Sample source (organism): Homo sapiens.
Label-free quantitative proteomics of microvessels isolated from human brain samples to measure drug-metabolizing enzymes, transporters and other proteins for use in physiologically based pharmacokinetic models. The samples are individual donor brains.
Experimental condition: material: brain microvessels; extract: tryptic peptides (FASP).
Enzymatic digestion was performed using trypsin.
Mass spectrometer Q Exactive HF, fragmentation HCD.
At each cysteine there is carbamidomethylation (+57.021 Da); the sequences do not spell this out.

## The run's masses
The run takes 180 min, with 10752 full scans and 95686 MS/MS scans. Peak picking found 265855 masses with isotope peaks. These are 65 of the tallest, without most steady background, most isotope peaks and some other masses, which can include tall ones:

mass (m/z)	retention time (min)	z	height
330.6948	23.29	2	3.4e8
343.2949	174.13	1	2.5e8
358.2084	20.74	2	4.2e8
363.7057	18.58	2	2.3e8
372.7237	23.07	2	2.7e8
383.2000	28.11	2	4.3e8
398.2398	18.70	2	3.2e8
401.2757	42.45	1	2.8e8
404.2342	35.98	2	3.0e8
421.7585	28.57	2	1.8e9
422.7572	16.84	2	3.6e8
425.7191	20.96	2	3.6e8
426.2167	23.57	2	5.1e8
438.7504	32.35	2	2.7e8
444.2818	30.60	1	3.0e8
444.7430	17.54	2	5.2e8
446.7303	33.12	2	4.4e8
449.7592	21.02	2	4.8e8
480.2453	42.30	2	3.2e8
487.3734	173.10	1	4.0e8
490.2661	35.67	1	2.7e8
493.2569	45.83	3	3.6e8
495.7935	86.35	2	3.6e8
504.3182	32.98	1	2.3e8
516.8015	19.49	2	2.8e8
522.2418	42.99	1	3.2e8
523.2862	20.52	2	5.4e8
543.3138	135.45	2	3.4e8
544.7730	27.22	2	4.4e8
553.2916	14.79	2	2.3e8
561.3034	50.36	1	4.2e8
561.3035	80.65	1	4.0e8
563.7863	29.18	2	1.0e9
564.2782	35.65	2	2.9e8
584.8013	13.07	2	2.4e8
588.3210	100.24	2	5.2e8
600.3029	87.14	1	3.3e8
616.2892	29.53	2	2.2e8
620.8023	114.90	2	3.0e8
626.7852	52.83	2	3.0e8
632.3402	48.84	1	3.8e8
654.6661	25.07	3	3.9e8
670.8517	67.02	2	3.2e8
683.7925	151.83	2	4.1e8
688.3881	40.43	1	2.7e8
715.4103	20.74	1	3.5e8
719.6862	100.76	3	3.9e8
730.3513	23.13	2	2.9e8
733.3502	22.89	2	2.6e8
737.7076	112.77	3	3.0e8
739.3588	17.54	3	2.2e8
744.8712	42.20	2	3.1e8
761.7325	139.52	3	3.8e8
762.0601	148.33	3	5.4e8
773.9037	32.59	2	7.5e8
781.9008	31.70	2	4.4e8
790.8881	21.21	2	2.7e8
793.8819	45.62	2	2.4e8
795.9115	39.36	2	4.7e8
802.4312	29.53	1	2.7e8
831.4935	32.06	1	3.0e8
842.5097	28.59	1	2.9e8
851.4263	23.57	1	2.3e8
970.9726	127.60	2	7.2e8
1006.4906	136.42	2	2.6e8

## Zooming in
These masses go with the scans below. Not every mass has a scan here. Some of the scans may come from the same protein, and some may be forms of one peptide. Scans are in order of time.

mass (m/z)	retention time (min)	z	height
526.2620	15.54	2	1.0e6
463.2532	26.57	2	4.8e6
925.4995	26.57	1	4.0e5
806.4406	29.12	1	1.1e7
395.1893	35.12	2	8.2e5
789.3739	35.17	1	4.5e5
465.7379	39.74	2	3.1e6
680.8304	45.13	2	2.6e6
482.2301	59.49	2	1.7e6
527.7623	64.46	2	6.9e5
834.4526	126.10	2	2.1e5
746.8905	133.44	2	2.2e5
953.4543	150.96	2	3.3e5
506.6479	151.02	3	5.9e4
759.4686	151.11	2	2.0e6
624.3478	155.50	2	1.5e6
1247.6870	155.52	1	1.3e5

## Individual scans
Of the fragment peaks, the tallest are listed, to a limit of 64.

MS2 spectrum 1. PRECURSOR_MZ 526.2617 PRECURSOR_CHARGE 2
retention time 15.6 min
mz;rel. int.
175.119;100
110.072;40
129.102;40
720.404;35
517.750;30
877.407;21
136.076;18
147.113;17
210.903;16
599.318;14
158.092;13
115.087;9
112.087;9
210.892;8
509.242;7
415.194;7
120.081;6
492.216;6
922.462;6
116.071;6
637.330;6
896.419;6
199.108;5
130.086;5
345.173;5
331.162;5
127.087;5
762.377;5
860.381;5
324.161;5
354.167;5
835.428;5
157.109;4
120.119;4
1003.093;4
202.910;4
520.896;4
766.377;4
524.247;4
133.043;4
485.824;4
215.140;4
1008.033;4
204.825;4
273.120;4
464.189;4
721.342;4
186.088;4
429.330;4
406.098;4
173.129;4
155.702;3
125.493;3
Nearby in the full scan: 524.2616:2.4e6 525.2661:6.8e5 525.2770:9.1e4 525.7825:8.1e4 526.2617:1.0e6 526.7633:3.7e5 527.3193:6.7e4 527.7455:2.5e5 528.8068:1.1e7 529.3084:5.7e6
Candidate: REELAYDR (confidence 99%)
Source protein: Membrane protein MLC1 (MLC1, Q15049)
Peak labels:
112.09  R-NH3 immonium
136.08  Y immonium
157.11  y1-H2O
158.09  y1-NH3
175.12  y1
273.12  y2-NH3
415.19  b3
517.75  precursor-NH3^2
524.25  y4
599.32  b5
637.33  y5
762.38  b6
766.38  y6
860.38  b7-NH3
877.41  b7

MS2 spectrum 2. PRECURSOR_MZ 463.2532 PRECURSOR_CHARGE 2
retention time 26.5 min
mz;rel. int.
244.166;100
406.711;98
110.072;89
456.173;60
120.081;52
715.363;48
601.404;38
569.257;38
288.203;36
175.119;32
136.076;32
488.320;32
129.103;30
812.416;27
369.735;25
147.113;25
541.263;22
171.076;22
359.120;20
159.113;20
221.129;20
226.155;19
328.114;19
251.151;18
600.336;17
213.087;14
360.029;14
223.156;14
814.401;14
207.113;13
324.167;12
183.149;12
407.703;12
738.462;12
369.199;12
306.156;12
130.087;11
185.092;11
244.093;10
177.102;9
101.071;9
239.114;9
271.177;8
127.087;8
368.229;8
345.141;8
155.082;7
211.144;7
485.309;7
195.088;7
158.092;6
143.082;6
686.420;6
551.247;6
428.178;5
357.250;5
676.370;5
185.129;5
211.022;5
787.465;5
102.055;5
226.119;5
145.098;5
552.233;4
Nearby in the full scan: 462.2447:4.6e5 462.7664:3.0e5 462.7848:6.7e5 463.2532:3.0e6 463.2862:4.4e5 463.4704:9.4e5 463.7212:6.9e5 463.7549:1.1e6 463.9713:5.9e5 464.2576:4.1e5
Candidate: LPDDQIPK (confidence 99%)
Source protein: ATP-dependent 6-phosphofructokinase, platelet type (PFKP, Q01813)
Peak labels:
101.07  Q immonium
129.10  y1-H2O
130.09  y1-NH3
147.11  y1
183.15  a2
211.14  b2
226.16  y2-H2O
244.17  y2
328.11  int(PDD)
357.25  y3
359.12  int(DDQ)
406.71  y7^2
456.17  int(PDDQ)
485.31  y4
541.26  a5
551.25  b5-H2O
552.23  b5-NH3
569.26  b5
600.34  y5
715.36  y6
812.42  y7

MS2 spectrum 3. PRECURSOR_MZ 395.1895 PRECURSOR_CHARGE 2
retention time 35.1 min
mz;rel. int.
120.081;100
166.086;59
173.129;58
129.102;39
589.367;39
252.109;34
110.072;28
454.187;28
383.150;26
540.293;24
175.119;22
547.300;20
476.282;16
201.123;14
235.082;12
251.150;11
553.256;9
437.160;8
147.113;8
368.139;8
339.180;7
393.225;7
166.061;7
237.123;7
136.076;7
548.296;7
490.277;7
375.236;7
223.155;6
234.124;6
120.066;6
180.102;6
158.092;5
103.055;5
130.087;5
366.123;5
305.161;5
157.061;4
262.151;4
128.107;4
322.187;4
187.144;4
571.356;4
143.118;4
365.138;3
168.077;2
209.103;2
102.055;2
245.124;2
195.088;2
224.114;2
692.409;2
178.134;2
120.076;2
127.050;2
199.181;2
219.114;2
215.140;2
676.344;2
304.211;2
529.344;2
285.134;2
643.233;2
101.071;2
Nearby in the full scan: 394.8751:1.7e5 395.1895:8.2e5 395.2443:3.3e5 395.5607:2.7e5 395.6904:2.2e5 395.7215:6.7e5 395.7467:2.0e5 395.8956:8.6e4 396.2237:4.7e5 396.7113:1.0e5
Candidate: NHMAVAF (confidence 95%)
Source protein: Cytochrome c oxidase subunit 6C (COX6C, P09669)
Peak labels:
110.07  H immonium
120.08  F immonium
166.09  y1
219.11  y2-H2O
224.11  a2
235.08  b2-NH3
237.12  y2
252.11  b2
365.14  b3-H2O
366.12  b3-NH3
383.15  b3
437.16  b4-NH3
454.19  b4
553.26  b5

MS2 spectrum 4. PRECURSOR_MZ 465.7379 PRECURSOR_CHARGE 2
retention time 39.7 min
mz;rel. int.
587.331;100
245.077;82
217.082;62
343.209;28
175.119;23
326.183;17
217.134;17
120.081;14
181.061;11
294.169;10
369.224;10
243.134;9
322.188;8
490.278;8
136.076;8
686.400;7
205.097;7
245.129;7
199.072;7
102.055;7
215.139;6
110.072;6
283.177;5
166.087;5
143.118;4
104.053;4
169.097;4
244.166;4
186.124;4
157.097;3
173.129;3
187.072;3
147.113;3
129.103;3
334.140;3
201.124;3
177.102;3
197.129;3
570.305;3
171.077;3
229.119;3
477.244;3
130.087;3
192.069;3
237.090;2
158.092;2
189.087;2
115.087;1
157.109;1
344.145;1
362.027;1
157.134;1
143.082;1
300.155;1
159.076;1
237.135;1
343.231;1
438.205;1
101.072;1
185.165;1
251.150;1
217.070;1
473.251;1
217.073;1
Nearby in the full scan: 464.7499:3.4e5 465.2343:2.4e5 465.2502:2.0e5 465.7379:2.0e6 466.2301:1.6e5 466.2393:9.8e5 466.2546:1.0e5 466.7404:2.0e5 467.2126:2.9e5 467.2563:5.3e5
Candidate: DEVPFPAR (confidence 98%)
Source protein: Membrane protein MLC1 (MLC1, Q15049)
Peak labels:
102.06  E immonium
120.08  F immonium
157.11  y1-H2O
158.09  y1-NH3
169.10  int(PA)
175.12  y1
197.13  int(VP)
201.12  int(EV-CO)
217.08  a2
217.13  int(PF-CO)
229.12  int(EV)
245.08  b2
245.13  int(PF)
294.17  y5^2
326.18  y3-NH3
343.21  y3
344.15  b3
473.25  y4-NH3
490.28  y4
570.31  y5-NH3
587.33  y5
686.40  y6

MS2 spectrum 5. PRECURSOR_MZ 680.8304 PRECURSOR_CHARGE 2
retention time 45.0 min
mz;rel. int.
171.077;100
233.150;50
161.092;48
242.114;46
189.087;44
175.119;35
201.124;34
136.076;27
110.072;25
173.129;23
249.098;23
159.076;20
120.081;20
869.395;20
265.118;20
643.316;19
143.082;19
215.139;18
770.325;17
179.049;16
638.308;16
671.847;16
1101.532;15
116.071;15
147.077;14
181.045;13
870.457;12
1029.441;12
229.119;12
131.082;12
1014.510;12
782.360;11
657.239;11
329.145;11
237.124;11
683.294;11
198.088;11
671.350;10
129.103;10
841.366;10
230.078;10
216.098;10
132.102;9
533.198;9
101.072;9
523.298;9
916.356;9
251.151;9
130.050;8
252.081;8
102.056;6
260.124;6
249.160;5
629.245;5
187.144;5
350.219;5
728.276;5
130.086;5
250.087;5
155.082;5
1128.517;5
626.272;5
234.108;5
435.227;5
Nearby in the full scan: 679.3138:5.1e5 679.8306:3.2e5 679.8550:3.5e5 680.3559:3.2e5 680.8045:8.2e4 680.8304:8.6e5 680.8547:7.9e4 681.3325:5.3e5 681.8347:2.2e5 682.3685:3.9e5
Candidate: TSASGSCGAHLVTL (confidence 99%)
Source protein: Lysosome-associated membrane glycoprotein 1 (LAMP1, P11279)
Peak labels:
110.07  H immonium
131.08  int(SA-CO)
132.10  y1
159.08  int(SA)
161.09  a2
171.08  b2-H2O
173.13  int(VT-CO)
189.09  b2
198.09  int(ASG-H2O)
201.12  int(VT)
215.14  y2-H2O
216.10  int(ASG)
233.15  y2
242.11  b3-H2O
251.15  int(HL)
260.12  b3
329.15  b4-H2O
350.22  int(HLV)
870.46  y8
916.36  b10
1014.51  y10
1029.44  b11
1101.53  y11
1128.52  b12

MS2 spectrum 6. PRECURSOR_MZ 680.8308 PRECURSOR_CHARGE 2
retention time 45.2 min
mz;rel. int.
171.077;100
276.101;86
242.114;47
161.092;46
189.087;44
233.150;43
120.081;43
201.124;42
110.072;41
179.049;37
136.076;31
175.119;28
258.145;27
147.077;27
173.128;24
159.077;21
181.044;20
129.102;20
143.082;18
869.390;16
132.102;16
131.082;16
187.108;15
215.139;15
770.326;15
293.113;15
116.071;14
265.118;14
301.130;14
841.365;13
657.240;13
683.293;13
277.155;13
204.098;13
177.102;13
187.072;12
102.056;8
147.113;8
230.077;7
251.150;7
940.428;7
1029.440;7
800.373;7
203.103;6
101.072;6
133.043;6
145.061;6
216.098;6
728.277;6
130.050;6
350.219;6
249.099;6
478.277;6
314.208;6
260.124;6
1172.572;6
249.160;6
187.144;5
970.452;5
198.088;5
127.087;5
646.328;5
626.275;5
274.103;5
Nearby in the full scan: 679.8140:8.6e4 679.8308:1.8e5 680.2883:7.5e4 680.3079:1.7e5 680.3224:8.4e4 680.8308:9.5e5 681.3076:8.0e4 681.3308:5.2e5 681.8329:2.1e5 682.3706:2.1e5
The same precursor as scan 5 and at about the same time. The peaks in common include scan 5's b2, b3, b11, y1 and y2.
Candidate: TSASGSCGAHLVTL (confidence 80%)
Source protein: Lysosome-associated membrane glycoprotein 1 (LAMP1, P11279), if the peptide is right
Peak labels:
110.07  H immonium
132.10  y1
133.04  C(cam) immonium
161.09  a2
171.08  b2-H2O
189.09  b2
198.09  int(ASG-H2O)
215.14  y2-H2O
216.10  int(ASG)
233.15  y2
242.11  b3-H2O
260.12  b3
314.21  y3-H2O
350.22  int(HLV)
1029.44  b11
1172.57  y12

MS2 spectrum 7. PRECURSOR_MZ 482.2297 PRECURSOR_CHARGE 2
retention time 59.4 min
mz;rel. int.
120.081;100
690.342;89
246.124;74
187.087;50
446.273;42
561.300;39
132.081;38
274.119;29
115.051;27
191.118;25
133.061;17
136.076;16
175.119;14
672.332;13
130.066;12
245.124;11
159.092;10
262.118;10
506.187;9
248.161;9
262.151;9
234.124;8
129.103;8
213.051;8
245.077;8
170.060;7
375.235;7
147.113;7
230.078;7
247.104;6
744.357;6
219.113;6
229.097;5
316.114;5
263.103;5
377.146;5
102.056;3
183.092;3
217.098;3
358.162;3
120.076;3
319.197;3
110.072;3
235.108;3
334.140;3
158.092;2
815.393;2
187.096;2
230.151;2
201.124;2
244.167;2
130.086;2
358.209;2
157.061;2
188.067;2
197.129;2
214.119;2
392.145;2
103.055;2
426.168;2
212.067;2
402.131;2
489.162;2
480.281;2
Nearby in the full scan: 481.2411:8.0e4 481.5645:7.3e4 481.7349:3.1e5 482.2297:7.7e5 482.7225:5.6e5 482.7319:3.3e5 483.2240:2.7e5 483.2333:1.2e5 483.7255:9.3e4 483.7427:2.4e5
Candidate: SWEDALSR (confidence 99%)
Source protein: NADH-ubiquinone oxidoreductase 75 kDa subunit, mitochondrial (NDUFS1, P28331)
Peak labels:
102.06  E immonium
158.09  y1-NH3
159.09  W immonium
175.12  y1
201.12  int(LS)
245.08  int(ED)
245.12  y2-NH3
246.12  a2
262.15  y2
274.12  b2
316.11  int(EDA)
358.21  y3-NH3
375.24  y3
446.27  y4
561.30  y5
672.33  y6-H2O
690.34  y6

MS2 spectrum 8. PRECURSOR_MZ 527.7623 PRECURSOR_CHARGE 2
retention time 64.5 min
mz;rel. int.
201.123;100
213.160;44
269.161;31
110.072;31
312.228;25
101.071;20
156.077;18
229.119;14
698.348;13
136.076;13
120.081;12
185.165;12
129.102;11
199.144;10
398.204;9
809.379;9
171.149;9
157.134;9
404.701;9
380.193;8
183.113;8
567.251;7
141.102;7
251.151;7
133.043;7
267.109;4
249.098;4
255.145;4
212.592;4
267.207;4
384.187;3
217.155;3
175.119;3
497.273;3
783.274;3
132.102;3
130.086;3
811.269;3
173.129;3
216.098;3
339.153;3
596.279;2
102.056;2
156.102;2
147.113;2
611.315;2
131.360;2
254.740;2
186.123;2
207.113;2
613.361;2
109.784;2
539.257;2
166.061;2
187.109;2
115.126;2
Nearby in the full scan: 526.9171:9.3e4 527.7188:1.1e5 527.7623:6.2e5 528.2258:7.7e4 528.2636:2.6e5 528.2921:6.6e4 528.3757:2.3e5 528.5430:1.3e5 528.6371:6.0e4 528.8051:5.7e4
Candidate: DLQSNVEHL (confidence 99%)
Source protein: ATP-dependent 6-phosphofructokinase, platelet type (PFKP, Q01813)
Peak labels:
101.07  Q immonium
102.06  E immonium
110.07  H immonium
132.10  y1
201.12  a2
216.10  int(QS)
229.12  b2
249.10  int(EH-H2O)
251.15  y2-H2O
267.11  int(EH)
269.16  y2
380.19  y3-H2O
398.20  y3
404.70  y7-H2O^2
497.27  y4
611.32  y5
698.35  y6
809.38  y7-NH3

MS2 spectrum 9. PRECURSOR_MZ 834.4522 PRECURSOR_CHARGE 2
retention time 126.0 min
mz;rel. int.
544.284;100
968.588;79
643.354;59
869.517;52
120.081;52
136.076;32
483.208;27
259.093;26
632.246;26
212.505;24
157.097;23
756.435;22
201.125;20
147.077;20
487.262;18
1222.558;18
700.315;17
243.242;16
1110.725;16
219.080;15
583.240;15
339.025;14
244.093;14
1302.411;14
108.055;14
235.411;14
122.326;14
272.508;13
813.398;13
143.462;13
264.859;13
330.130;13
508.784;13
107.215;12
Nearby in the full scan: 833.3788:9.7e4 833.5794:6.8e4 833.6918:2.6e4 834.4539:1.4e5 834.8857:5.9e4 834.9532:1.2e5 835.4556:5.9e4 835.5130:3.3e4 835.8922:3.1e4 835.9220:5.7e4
Candidate: GVEEADVVLLVGTNPR (confidence 90%)
Source protein: NADH-ubiquinone oxidoreductase 75 kDa subunit, mitochondrial (NDUFS1, P28331)
Peak labels:
157.10  b2
259.09  int(EE)
330.13  int(EEA)
487.26  y4
544.28  y5
583.24  b6-H2O
643.35  y6
700.32  b7
756.44  y7
869.52  y8
968.59  y9

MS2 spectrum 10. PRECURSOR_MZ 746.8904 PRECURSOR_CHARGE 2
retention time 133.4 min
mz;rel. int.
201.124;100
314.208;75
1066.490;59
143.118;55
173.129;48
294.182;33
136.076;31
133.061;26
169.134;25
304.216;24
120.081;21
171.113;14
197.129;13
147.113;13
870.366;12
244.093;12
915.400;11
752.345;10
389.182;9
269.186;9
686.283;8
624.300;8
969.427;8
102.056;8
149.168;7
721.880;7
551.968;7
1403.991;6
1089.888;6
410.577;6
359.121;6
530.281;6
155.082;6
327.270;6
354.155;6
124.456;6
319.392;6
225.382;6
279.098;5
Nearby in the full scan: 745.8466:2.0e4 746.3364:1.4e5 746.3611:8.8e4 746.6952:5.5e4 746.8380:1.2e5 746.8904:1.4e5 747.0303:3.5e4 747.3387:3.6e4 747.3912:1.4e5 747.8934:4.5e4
Candidate: SLLLPVMDQDYAK (confidence 99%)
Source protein: ER membrane protein complex subunit 1 (EMC1, Q8N766)
Peak labels:
136.08  Y immonium
147.11  y1
169.13  int(PV-CO)
173.13  a2
197.13  int(PV)
201.12  b2
244.09  int(DQ)
279.10  int(DY)
314.21  b3
359.12  int(DQD)
624.30  y5
686.28  int(PVMDQD)
870.37  y7
969.43  y8
1066.49  y9

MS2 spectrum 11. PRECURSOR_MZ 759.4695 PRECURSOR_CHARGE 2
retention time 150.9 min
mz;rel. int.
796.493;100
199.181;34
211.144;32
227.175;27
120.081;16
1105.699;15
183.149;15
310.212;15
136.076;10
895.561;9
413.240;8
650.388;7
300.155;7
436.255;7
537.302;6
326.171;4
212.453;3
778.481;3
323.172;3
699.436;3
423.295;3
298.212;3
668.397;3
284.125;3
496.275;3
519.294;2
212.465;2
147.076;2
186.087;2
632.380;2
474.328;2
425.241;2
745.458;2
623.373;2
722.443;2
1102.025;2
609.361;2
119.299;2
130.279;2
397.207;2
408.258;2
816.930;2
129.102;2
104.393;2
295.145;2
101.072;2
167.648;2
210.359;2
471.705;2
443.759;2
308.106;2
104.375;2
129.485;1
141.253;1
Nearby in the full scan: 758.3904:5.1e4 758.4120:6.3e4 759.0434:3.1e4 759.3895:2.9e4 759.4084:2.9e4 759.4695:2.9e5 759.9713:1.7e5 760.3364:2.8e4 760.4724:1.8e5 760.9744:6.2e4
Candidate: LLADPLVPPQLTIK (confidence 99%)
Source protein: NADH-ubiquinone oxidoreductase 75 kDa subunit, mitochondrial (NDUFS1, P28331)
Peak labels:
101.07  Q immonium
129.10  y1-H2O
183.15  int(PL-CO)
199.18  a2
211.14  int(PL)
227.18  b2
284.13  int(ADP)
298.21  b3
300.16  int(LAD)
310.21  int(PLV)
323.17  int(PPQ)
326.17  int(DPL)
397.21  int(LADP)
413.24  b4
425.24  int(DPLV)
436.26  int(PPQL)
474.33  y4
537.30  int(PPQLT)
623.37  b6
632.38  int(PLVPPQ)
650.39  int(PPQLTI)
699.44  y6
722.44  b7
778.48  y7-H2O
796.49  y7
895.56  y8
1105.70  y10

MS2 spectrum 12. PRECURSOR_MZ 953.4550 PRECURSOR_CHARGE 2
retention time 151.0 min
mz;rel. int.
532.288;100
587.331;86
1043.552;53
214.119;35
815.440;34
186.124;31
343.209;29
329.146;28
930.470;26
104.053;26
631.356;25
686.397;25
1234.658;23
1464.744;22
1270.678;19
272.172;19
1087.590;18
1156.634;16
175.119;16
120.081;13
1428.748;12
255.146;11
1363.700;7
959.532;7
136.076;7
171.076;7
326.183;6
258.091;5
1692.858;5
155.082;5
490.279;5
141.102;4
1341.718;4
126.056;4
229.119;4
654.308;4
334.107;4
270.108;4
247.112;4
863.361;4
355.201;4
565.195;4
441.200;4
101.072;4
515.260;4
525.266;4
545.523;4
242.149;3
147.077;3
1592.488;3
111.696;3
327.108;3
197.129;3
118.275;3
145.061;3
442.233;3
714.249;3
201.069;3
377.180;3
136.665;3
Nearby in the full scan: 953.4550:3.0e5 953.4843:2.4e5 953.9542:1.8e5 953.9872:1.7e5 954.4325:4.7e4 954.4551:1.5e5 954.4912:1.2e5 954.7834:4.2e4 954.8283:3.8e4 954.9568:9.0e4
Against scan 4, this peptide measures about 975.43 Da heavier. Recurring here: that scan's y1, y3, y4, y5 and y6.
Candidate: GSMSDSANILDEVPFPAR (confidence 98%)
Source protein: Membrane protein MLC1 (MLC1, Q15049)
Peak labels:
104.05  M immonium
120.08  F immonium
145.06  b2
175.12  y1
197.13  int(VP)
229.12  int(LD)
258.09  b3-H2O
326.18  y3-NH3
334.11  int(MSD)
343.21  y3
441.20  int(DEVP)
490.28  y4
565.20  b6
587.33  y5
686.40  y6
815.44  y7
863.36  b9
930.47  y8
1043.55  y9
1156.63  y10
1270.68  y11
1341.72  y12
1428.75  y13

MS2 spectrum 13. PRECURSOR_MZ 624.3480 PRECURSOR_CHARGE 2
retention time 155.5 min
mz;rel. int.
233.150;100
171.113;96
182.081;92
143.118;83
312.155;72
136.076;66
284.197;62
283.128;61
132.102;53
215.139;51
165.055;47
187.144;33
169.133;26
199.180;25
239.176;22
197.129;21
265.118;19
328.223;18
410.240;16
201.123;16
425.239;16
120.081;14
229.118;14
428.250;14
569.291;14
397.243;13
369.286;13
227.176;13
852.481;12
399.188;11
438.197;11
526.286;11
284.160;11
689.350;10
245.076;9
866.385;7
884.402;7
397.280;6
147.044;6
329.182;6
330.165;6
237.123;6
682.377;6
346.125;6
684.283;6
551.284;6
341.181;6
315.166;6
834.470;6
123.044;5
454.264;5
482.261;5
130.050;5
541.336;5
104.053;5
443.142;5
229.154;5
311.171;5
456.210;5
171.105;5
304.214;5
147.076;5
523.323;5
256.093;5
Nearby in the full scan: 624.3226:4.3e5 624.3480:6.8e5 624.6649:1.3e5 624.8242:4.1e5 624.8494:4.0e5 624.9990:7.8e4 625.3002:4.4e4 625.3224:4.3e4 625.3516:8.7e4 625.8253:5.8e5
Candidate: VALIGSPVDLTY (confidence 99%)
Source protein: NADH-ubiquinone oxidoreductase 75 kDa subunit, mitochondrial (NDUFS1, P28331)
Peak labels:
136.08  Y immonium
143.12  a2
171.11  b2
182.08  y1
265.12  y2-H2O
283.13  y2
284.16  int(SPV)
284.20  b3
312.16  int(PVD)
330.17  int(DLT)
341.18  int(GSPV)
369.29  a4
397.28  b4
399.19  int(SPVD)
425.24  int(PVDL)
523.32  b6-H2O
526.29  int(PVDLT)
541.34  b6
689.35  y6-H2O
834.47  b9-H2O
852.48  b9

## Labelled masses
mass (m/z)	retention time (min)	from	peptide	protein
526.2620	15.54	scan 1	REELAYDR	MLC1
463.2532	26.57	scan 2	LPDDQIPK	PFKP
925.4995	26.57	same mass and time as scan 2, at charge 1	LPDDQIPK	PFKP
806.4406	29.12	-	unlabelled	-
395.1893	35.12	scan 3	NHMAVAF	COX6C
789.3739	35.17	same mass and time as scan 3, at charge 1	NHMAVAF	COX6C
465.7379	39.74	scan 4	DEVPFPAR	MLC1
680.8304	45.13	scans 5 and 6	TSASGSCGAHLVTL	LAMP1
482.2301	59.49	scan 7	SWEDALSR	NDUFS1
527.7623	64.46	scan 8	DLQSNVEHL	PFKP
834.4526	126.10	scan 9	GVEEADVVLLVGTNPR	NDUFS1
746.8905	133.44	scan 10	SLLLPVMDQDYAK	EMC1
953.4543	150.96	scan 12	GSMSDSANILDEVPFPAR	MLC1
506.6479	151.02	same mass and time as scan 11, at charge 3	LLADPLVPPQLTIK	NDUFS1
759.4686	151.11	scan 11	LLADPLVPPQLTIK	NDUFS1
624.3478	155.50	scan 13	VALIGSPVDLTY	NDUFS1
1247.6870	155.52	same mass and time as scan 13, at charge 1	VALIGSPVDLTY	NDUFS1

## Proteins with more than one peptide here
- Scans 1, 4 and 12: 3 peptides of Membrane protein MLC1 (MLC1, Q15049). These scans cover residues 7-14 and 176-193 of its 377 residues.
- Scans 2 and 8: 2 peptides of ATP-dependent 6-phosphofructokinase, platelet type (PFKP, Q01813). These scans cover residues 401-408 and 614-622 of its 784 residues.
- Scans 7, 9, 11 and 13: 4 peptides of NADH-ubiquinone oxidoreductase 75 kDa subunit, mitochondrial (NDUFS1, P28331). These scans cover residues 318-325, 393-408, 429-440 and 679-692 of its 727 residues.